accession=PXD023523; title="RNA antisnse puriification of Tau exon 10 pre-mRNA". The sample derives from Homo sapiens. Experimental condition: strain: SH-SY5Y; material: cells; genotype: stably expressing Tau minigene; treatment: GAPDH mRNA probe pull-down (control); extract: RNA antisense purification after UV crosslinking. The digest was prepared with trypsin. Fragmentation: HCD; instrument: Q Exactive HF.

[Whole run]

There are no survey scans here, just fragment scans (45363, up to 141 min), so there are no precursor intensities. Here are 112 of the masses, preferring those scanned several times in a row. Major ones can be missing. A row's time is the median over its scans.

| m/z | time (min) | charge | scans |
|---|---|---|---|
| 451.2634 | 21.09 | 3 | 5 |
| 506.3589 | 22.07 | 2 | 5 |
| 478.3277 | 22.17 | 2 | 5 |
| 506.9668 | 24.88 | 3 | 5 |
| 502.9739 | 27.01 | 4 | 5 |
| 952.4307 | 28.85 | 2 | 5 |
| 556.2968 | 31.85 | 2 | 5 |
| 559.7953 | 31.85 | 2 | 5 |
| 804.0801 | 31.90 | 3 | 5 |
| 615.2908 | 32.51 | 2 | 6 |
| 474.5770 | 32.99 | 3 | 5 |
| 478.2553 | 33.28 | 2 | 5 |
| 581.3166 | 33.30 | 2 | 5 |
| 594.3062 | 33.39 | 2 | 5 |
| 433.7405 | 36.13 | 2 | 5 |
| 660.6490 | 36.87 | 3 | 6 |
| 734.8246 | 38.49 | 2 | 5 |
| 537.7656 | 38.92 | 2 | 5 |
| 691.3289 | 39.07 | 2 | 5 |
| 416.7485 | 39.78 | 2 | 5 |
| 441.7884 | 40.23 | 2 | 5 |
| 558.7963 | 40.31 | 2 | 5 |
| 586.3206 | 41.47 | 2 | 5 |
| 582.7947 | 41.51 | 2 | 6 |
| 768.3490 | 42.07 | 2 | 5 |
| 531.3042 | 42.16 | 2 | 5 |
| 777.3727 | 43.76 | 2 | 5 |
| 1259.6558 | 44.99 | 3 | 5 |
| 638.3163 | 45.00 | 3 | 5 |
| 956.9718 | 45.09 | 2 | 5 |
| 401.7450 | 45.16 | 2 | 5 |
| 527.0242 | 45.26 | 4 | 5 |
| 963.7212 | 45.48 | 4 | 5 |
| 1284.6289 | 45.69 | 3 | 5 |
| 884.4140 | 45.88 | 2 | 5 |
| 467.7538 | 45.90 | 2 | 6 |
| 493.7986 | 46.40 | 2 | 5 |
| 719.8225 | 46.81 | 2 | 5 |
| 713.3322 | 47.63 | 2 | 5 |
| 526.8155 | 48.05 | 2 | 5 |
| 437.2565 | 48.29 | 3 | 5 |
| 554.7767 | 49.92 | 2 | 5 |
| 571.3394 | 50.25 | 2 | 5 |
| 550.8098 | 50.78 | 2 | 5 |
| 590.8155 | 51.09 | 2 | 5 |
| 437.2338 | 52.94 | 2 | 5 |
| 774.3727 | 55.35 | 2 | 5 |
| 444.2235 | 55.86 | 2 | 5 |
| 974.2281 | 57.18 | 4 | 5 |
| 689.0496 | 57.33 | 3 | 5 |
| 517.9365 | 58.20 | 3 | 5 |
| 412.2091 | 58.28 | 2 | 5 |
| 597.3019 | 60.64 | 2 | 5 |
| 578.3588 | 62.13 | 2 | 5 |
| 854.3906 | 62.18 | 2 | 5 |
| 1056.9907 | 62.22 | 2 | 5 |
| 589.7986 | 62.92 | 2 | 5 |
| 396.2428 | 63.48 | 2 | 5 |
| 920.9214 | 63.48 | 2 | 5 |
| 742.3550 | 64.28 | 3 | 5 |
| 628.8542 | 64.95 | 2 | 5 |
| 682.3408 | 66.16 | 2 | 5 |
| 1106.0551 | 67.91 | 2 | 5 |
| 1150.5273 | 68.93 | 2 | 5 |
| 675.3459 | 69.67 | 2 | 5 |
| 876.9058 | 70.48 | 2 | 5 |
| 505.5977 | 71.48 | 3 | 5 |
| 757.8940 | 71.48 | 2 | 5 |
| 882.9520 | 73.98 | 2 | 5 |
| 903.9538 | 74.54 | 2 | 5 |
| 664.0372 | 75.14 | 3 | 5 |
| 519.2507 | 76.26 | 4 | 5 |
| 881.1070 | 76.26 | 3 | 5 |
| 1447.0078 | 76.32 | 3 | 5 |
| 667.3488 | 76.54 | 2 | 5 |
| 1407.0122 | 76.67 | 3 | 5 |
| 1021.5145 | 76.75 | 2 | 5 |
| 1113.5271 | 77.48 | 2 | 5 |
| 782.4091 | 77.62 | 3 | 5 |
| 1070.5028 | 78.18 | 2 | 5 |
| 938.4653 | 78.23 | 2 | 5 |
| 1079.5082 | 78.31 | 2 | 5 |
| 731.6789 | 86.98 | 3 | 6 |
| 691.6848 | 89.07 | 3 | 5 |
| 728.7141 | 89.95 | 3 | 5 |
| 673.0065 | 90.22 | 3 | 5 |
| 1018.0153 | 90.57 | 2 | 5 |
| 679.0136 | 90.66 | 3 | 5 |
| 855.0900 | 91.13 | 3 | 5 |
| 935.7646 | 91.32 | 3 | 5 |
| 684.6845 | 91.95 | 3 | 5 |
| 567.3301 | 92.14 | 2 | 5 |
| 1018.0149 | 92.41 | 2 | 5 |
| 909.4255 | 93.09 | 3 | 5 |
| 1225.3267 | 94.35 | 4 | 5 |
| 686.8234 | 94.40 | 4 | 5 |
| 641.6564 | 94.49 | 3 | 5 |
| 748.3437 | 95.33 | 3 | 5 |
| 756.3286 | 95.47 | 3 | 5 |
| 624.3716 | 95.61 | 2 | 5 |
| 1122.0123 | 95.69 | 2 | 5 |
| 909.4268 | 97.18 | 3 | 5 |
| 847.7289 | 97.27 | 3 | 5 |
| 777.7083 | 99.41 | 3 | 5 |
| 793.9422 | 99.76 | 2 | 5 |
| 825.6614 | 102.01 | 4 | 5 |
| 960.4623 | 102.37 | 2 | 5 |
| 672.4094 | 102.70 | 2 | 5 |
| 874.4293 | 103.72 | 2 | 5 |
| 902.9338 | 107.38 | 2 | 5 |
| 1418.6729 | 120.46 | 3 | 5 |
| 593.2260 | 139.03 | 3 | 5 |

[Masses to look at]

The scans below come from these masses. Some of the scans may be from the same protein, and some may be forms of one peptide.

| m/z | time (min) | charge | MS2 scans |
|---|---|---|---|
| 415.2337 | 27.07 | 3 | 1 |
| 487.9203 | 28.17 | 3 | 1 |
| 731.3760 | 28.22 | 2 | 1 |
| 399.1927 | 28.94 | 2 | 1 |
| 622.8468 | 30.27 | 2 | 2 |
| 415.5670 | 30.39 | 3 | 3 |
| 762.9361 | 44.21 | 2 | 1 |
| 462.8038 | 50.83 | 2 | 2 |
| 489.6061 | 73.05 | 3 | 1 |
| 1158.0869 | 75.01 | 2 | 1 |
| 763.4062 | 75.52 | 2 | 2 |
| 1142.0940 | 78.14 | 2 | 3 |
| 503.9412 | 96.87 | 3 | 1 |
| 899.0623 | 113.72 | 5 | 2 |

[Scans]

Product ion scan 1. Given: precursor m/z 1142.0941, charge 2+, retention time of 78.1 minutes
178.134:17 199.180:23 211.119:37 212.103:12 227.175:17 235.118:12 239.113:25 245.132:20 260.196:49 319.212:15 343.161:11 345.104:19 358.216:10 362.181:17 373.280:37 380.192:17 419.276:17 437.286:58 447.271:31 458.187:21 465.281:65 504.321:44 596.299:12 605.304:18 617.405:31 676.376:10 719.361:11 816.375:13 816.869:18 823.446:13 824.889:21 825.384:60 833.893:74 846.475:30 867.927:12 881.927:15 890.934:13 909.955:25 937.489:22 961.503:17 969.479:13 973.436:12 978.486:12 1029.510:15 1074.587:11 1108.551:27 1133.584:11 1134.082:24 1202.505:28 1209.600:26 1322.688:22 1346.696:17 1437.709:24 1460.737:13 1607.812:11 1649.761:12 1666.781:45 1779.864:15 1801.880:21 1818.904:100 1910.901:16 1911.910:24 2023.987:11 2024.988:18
First choice: IITHPNFNGNTLDNDIMLIK (prob. 0.99)
Source protein: Trypsin (P00761, Sus scrofa), a common contaminant
Assignments: y2 260.196; y3 373.280; y4 504.321; y5 617.405; y7 846.475; y8 961.503; y9 1074.587; y12 1346.696; y13 1460.737; y14 1607.812; y16 1818.904; y16^2 909.955; y17^2 978.486; b2 227.175; b4 465.281; b6 676.376; b7 823.446; b8 937.489; b10 1108.551; b11 1209.600; b11^2 605.304; b12 1322.688; b13 1437.709; b13^2 719.361; b15 1666.781; b15^2 833.893; b16 1779.864; b17 1910.901; b18 2023.987; y16-17 1801.880; y17-18^2 969.479; b4-18 447.271; b11-18^2 596.299; b15-17 1649.761; b15-18^2 824.889; b15-17^2 825.384; b16-17^2 881.927; a2 199.180; a4 437.286; precursor-17^2 1133.584; internal-TH-28 211.119; internal-PN 212.103; internal-HP 235.118; internal-TH 239.113; internal-IM 245.132; internal-LDN 343.161; internal-DND 345.104; internal-IML 358.216; internal-LDND 458.187; precursor-17^2+i 1134.082; b17+i 1911.910; b18+i 2024.988

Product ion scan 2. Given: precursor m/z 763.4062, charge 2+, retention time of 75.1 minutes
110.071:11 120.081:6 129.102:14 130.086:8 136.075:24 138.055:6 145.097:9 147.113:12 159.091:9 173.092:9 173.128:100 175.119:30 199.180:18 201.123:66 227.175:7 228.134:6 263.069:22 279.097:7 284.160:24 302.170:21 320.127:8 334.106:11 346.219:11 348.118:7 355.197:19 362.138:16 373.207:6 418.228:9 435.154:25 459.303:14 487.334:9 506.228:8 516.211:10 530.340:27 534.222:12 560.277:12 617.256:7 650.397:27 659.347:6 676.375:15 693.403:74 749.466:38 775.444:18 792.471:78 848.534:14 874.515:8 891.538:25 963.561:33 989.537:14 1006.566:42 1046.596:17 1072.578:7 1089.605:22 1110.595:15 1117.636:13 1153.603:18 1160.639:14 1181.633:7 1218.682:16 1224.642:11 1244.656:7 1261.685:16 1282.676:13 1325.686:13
First choice: TVTAM[Oxidation]DVVYALK[Carbamyl]R (prob. 0.90)
Source protein: Histone H4 (H4C1, P62805)
Assignments: y1 175.119; y2 346.219; y3 459.303; y4 530.340; y5 693.403; y6 792.471; y7 891.538; y8 1006.566; y9 1153.603; y10 1224.642; y11 1325.686; b2 201.123; b3 302.170; b4 373.207; y5-17 676.375; y6-17 775.444; y7-17 874.515; y8-17 989.537; y9-64 1089.605; y10-64 1160.639; y11-64 1261.685; b3-18 284.160; b4-18 355.197; b6-18 617.256; a2 173.128; internal-TA-28 145.097; internal-TA 173.092; internal-M[Oxidation]D 263.069; internal-TAM[Oxidation] 320.127; internal-AM[Oxidation]D 334.106; internal-M[Oxidation]DV 362.138; internal-TAM[Oxidation]D 435.154; imm(Y) 136.075

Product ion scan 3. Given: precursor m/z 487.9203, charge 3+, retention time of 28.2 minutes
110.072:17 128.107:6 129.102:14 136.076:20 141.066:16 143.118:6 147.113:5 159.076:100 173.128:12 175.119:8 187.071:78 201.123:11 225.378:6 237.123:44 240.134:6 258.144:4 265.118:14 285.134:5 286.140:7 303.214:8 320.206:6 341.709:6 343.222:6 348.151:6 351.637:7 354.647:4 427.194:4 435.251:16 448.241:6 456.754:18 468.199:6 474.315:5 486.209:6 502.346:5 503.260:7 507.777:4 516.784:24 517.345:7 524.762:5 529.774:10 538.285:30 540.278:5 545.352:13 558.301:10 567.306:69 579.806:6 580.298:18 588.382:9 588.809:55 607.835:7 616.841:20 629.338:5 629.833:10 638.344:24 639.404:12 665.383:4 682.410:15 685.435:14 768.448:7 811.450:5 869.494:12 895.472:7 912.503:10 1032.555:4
First choice: DAVTYTEHAK[Carbamyl]RK (prob. 0.90)
Source protein: Histone H4 (H4C1, P62805)
Assignments: y1 147.113; y2 303.214; y3 474.315; y4 545.352; y5 682.410; y5^2 341.709; y6 811.450; y7 912.503; y7^2 456.754; y8^2 538.285; y9^2 588.809; y10^2 638.344; b2 187.071; b3 286.140; y1-18 129.102; y5-17 665.383; y7-17 895.472; y7-17^2 448.241; y8-17^2 529.774; y9-18^2 579.806; y9-17^2 580.298; y10-18^2 629.338; y10-17^2 629.833; a2 159.076; a3 258.144; internal-VT-28 173.128; internal-VT 201.123; internal-TY-28 237.123; internal-TY 265.118; imm(H) 110.072; imm(Y) 136.076

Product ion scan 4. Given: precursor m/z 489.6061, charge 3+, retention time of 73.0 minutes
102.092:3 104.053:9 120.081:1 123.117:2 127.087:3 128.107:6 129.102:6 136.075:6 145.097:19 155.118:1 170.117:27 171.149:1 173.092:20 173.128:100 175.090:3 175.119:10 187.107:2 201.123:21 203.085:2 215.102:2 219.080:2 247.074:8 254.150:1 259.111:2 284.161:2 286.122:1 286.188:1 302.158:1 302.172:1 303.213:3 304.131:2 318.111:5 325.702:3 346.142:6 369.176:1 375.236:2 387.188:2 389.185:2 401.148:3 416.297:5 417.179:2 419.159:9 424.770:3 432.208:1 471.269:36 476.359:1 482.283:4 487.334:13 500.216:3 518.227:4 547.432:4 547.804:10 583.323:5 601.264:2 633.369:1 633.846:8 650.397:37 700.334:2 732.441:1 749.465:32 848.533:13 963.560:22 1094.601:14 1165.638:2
Against scan 2, this peptide measures about 59.00 Da lighter. Shared peaks include scan 2's b2, b3 and y1. Shifted by that mass: that scan's y9 to 1094.601, y10 to 1165.638.
First choice: TVTAMDVVYALKR (prob. 0.99)
Source protein: Histone H4 (H4C1, P62805)
Assignments: y1 175.119; y2 303.213; y3 416.297; y4 487.334; y5 650.397; y5^2 325.702; y6 749.465; y6^2 375.236; y7 848.533; y7^2 424.770; y8 963.560; y8^2 482.283; y9 1094.601; y9^2 547.804; y10 1165.638; y10^2 583.323; y11^2 633.846; b2 201.123; b3 302.172; y2-17 286.188; y5-17 633.369; y6-17 732.441; b3-18 284.161; b6-18 601.264; b7-18 700.334; a2 173.128; internal-TA-28 145.097; internal-TA 173.092; internal-AM-28 175.090; internal-DV-28 187.107; internal-AM 203.085; internal-DV 215.102; internal-MD-28 219.080; internal-MD 247.074; internal-TAM-18 286.122; internal-TAM 304.131; internal-AMD 318.111; internal-MDV 346.142; internal-AMDV 417.179; internal-TAMD 419.159; imm(M) 104.053; imm(Y) 136.075

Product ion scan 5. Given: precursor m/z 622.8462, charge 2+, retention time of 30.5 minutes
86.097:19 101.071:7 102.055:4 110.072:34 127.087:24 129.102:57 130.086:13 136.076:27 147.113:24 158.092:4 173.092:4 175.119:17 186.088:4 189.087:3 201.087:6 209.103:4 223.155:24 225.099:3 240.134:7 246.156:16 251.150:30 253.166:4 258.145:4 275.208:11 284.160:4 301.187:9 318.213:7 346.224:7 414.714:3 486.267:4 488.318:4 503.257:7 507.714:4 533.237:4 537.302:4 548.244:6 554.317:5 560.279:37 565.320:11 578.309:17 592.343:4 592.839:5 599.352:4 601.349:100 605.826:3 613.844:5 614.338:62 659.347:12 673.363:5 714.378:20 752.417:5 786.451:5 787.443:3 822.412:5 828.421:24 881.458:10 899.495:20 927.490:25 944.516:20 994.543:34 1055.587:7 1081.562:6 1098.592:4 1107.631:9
First choice: HLLDELYITK (prob. 0.90)
Source protein: Phospholipase DDHD1 (DDHD1, Q8NEL9)
Assignments: y1 147.113; y7 881.458; y8 994.543; y9 1107.631; y9^2 554.317; b2 251.150; b9 1098.592; y1-18 129.102; y1-17 130.086; b3-18 346.224; a2 223.155; precursor-18^2 613.844; precursor-17^2 614.338; imm(L/I) 86.097; imm(E) 102.055; imm(H) 110.072; imm(Y) 136.076

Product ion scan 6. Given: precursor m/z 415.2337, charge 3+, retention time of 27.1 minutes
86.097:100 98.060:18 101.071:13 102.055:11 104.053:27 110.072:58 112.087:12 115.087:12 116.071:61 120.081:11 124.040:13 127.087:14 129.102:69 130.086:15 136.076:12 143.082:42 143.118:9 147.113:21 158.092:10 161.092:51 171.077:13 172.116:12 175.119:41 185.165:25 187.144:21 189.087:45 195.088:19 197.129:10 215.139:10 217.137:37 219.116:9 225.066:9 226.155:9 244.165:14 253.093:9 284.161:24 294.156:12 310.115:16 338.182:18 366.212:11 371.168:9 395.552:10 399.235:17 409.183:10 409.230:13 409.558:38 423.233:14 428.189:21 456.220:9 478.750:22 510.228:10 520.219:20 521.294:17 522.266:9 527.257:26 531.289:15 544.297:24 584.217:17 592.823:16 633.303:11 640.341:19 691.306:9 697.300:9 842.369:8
First choice: RLEASRDQLR (prob. 0.98)
Source protein: Threonine--tRNA ligase, mitochondrial (TARS2, Q9BW92)
Assignments: y1 175.119; y4 531.289; y7^2 423.233; y9^2 544.297; b3 399.235; b8^2 478.750; y1-17 158.092; b2-17^2 127.087; precursor-18^3 409.230; precursor-17^3 409.558; imm(L/I) 86.097; imm(Q) 101.071; imm(E) 102.055; imm(R-17) 112.087

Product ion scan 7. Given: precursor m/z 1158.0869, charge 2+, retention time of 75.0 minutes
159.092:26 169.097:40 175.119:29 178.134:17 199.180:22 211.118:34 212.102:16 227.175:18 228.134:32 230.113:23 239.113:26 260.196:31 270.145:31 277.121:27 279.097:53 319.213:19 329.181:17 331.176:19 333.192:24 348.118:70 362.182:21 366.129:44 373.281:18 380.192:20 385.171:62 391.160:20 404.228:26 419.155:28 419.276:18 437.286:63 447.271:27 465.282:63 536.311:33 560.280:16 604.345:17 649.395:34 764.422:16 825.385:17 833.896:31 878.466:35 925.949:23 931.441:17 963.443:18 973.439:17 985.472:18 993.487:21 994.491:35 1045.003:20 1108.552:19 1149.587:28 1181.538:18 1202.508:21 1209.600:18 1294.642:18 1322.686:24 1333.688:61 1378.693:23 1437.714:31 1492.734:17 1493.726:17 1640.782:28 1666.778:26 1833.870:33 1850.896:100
Compared with scan 1, the neutral mass is about 31.99 Da heavier. Shared peaks include that scan's b10, b11, b12, b13, b15, b15^2, y2 and y3. Moved by the same mass: scan 1's y4 to 536.311, y5 to 649.395, y7 to 878.466, y8 to 993.487, y12 to 1378.693.
First choice: IITHPNFNGNTLDNDIM[Dioxidation]LIK (prob. 0.90)
Source protein: Trypsin (P00761, Sus scrofa), a common contaminant
Assignments: y2 260.196; y3 373.281; y4 536.311; y5 649.395; y6 764.422; y7 878.466; y8 993.487; y12 1378.693; y13 1492.734; y16 1850.896; y16^2 925.949; y18^2 1045.003; b2 227.175; b4 465.282; b10 1108.552; b11 1209.600; b12 1322.686; b13 1437.714; b15 1666.778; b15^2 833.896; y16-17 1833.870; y17-18^2 985.472; b4-18 447.271; b15-17^2 825.385; b17-17^2 963.443; a2 199.180; a4 437.286; internal-TH-28 211.118; internal-PN 212.102; internal-TH 239.113; internal-IM[Dioxidation] 277.121; internal-NTL 329.181; y13+i 1493.726

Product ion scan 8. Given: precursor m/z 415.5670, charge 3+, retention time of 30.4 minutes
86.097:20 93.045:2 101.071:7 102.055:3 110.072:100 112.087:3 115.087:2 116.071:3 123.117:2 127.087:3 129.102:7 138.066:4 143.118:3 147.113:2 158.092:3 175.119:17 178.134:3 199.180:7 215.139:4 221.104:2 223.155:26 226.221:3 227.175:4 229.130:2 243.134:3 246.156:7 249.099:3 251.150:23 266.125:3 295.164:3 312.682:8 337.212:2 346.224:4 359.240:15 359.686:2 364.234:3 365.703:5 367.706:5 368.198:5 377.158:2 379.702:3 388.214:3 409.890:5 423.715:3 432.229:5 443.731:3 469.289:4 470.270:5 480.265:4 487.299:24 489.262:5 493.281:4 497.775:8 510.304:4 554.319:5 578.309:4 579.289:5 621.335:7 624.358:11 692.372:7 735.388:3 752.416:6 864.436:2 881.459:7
The same neutral mass as scan 5, in a different charge state and at about the same time. Shared peaks include that scan's b2, y1, y7 and y9^2.
First choice: HLLDELYITK (prob. 0.80) or other (prob. 0.20)
Source protein: Phospholipase DDHD1 (DDHD1, Q8NEL9), if the peptide is right
Assignments: y1 147.113; y7 881.459; y8^2 497.775; y9^2 554.319; b2 251.150; b3 364.234; y1-18 129.102; y2-17^2 116.071; y7-17 864.436; y7-18^2 432.229; y8-17^2 489.262; b3-18 346.224; a2 223.155; precursor-17^3 409.890; internal-LL-28 199.180; internal-IT 215.139; internal-LL 227.175; internal-EL 243.134; imm(L/I) 86.097; imm(E) 102.055; imm(H) 110.072

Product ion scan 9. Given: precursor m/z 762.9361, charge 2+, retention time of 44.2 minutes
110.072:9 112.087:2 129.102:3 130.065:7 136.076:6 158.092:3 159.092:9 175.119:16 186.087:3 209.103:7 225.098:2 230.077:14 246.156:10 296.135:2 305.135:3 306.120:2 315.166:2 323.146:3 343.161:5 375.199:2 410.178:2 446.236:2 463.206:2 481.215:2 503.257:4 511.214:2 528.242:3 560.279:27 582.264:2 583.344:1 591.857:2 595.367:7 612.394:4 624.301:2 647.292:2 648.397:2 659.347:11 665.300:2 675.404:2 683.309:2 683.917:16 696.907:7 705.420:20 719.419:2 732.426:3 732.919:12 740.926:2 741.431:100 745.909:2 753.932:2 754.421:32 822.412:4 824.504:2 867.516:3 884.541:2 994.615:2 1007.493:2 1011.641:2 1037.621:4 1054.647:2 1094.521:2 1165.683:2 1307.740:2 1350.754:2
First choice: DNIQGITK[Carbamyl]PAIRR (prob. 0.90)
Source protein: Histone H4 (H4C1, P62805)
Assignments: y1 175.119; y5 612.394; y7 884.541; y9 1054.647; y10^2 591.857; y11^2 648.397; y12^2 705.420; b2 230.077; b3 343.161; b5 528.242; b12 1350.754; y1-17 158.092; y5-17 595.367; y7-17 867.516; y9-17 1037.621; y10-17 1165.683; y10-17^2 583.344; y12-17^2 696.907; b5-17 511.214; b6-17 624.301; a3 315.166; precursor-18^2 753.932; precursor-17^2 754.421; imm(R-17) 112.087

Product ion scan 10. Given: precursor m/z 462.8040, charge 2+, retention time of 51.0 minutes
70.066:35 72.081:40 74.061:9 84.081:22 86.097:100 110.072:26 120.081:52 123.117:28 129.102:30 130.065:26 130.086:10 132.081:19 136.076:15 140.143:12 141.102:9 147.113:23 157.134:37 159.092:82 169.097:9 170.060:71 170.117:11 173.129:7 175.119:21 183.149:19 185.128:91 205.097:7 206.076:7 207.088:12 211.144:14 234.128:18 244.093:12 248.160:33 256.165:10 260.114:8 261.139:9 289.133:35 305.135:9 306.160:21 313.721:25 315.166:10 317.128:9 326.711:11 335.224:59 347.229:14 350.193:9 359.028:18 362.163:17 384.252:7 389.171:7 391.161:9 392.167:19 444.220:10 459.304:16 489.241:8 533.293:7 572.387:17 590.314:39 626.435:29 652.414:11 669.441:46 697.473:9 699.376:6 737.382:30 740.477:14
First choice: LAAPLLK[Carbamyl]R (prob. 0.90)
Source protein: Delta-1-pyrroline-5-carboxylate synthase (ALDH18A1, P54886)
Assignments: y1 175.119; y3 459.304; y4 572.387; y5 669.441; y5^2 335.224; y6 740.477; b2 185.128; b3 256.165; y5-17 652.414; y5-17^2 326.711; a2 157.134; imm(P) 70.066; imm(L/I) 86.097

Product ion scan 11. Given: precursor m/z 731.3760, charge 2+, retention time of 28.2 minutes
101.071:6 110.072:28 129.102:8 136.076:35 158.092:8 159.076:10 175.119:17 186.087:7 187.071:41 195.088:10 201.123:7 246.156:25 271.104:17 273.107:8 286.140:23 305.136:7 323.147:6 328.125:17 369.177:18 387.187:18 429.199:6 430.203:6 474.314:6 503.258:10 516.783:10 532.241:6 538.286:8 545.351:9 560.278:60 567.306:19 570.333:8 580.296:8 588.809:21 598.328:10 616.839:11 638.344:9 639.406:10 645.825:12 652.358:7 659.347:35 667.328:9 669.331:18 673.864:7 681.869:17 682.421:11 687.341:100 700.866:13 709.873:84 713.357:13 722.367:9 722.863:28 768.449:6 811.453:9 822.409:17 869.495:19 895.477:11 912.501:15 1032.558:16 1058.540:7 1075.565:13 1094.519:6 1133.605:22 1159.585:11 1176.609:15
The same neutral mass as scan 3, in a different charge state and at about the same time. Recurring here: scan 3's b3, y3, y4, y6, y7, y8^2, y9^2 and y10^2.
First choice: DAVTYTEHAK[Carbamyl]RK (prob. 0.90)
Source protein: Histone H4 (H4C1, P62805)
Assignments: y3 474.314; y4 545.351; y6 811.453; y7 912.501; y8 1075.565; y8^2 538.286; y9 1176.609; y9^2 588.809; y10^2 638.344; y11^2 673.864; b2 187.071; b3 286.140; b4 387.187; y1-18 129.102; y7-17 895.477; y8-17 1058.540; y9-17 1159.585; y9-17^2 580.296; b4-18 369.177; b5-18 532.241; a2 159.076; precursor-18^2 722.367; precursor-17^2 722.863; imm(H) 110.072; imm(Y) 136.076

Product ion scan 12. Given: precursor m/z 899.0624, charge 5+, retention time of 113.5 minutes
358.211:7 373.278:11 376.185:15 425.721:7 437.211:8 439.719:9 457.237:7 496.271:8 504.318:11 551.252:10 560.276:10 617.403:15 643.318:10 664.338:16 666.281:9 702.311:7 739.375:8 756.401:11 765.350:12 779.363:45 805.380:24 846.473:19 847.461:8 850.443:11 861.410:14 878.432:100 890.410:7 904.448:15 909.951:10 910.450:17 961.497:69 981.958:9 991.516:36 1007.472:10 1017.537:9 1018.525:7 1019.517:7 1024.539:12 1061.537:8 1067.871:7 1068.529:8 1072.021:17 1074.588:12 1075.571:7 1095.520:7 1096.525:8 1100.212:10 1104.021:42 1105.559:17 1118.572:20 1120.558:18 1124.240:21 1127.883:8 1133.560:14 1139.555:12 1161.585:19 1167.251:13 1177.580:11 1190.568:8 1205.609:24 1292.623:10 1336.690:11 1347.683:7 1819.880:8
First choice: unknown

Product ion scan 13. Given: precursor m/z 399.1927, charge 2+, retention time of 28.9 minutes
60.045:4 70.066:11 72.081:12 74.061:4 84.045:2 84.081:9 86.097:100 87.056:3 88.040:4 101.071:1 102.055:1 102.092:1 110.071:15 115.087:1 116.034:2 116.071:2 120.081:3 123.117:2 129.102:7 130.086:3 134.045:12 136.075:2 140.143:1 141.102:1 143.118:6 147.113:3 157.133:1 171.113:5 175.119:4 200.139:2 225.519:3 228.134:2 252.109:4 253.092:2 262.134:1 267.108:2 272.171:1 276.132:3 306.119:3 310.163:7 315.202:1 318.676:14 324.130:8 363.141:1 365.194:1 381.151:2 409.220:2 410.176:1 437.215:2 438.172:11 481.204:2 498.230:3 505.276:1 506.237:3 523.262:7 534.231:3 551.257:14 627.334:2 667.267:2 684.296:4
First choice: LGEHNID (prob. 0.98)
Source protein: Trypsin (P00761, Sus scrofa), a common contaminant
Assignments: y1 134.045; y4 498.230; y6 684.296; b2 171.113; b4 437.215; b5 551.257; b5^2 276.132; y1-18 116.034; y4-17 481.204; y6-17 667.267; b5-17 534.231; a2 143.118; a4 409.220; a5 523.262; internal-NI-28 200.139; internal-NI 228.134; internal-HN 252.109; internal-EH 267.108; internal-GEH-18 306.119; internal-GEH 324.130; internal-EHN-18 363.141; internal-HNI 365.194; internal-EHN 381.151; internal-GEHN 438.172; imm(E-18) 84.045; imm(L/I) 86.097; imm(N) 87.056; imm(D) 88.040; imm(E) 102.055; imm(H) 110.071

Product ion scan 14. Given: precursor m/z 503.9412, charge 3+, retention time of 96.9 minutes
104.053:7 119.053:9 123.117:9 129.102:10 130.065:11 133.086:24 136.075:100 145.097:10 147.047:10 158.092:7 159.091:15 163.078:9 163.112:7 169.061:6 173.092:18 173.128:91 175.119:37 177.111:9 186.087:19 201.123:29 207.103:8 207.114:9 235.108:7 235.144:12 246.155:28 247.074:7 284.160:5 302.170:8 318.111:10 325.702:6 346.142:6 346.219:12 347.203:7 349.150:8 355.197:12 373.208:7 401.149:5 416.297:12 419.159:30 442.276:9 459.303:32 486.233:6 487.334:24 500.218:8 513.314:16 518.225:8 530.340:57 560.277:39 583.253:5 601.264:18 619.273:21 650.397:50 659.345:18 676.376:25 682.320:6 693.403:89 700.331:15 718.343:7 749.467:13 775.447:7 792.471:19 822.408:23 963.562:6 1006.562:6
Compared with scan 2, the neutral mass is about 16.00 Da lighter. Shared peaks include that scan's b4, y1, y2, y3, y4, y5, y6 and y8.
First choice: TVTAMDVVYALK[Carbamyl]R (prob. 0.90)
Source protein: Histone H4 (H4C1, P62805)
Assignments: y1 175.119; y2 346.219; y3 459.303; y4 530.340; y5 693.403; y5^2 347.203; y6 792.471; y8 1006.562; b2 201.123; b3 302.170; b4 373.208; b6 619.273; b7 718.343; y1-17 158.092; y3-17 442.276; y4-17 513.314; y5-17 676.376; y6-17 775.447; b3-18 284.160; b4-18 355.197; b5-18 486.233; b6-18 601.264; b7-18 700.331; b12-18^2 659.345; a2 173.128; internal-TA-28 145.097; internal-TA 173.092; internal-YA-28 207.114; internal-YA 235.108; internal-MD 247.074; internal-AMD 318.111; internal-MDV 346.142; internal-TAMD 419.159; imm(M) 104.053; imm(Y) 136.075

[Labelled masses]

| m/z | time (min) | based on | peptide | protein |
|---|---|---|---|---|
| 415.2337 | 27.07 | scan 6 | RLEASRDQLR | TARS2 |
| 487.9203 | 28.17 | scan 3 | DAVTYTEHAK[Carbamyl]RK | H4C1 |
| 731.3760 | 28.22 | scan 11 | DAVTYTEHAK[Carbamyl]RK | H4C1 |
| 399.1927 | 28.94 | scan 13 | LGEHNID | Trypsin (P00761) of Sus scrofa, a contaminant |
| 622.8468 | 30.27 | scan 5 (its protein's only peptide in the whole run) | HLLDELYITK | DDHD1 (rests on one peptide) |
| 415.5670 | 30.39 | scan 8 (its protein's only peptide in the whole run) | HLLDELYITK (uncertain) | DDHD1, if the peptide is right (rests on one peptide) |
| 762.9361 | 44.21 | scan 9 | DNIQGITK[Carbamyl]PAIRR | H4C1 |
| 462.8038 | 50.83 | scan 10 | LAAPLLK[Carbamyl]R | ALDH18A1 |
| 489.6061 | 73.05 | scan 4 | TVTAMDVVYALKR | H4C1 |
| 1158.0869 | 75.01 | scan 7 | IITHPNFNGNTLDNDIM[Dioxidation]LIK | Trypsin (P00761) of Sus scrofa, a contaminant |
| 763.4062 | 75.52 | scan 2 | TVTAM[Oxidation]DVVYALK[Carbamyl]R | H4C1 |
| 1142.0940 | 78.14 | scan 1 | IITHPNFNGNTLDNDIMLIK | Trypsin (P00761) of Sus scrofa, a contaminant |
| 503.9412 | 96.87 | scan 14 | TVTAMDVVYALK[Carbamyl]R | H4C1 |
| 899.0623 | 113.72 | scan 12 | no label | - |

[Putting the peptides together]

- Scans 1, 7 and 13: 2 peptides of Trypsin (P00761, Sus scrofa), a common contaminant. These scans cover residues 58-64 and 78-97 of its 231 residues.
- Scans 2, 3, 4, 9, 11 and 14: 3 peptides of Histone H4 (H4C1, P62805). These scans cover residues 25-37 and 69-93 of its 103 residues.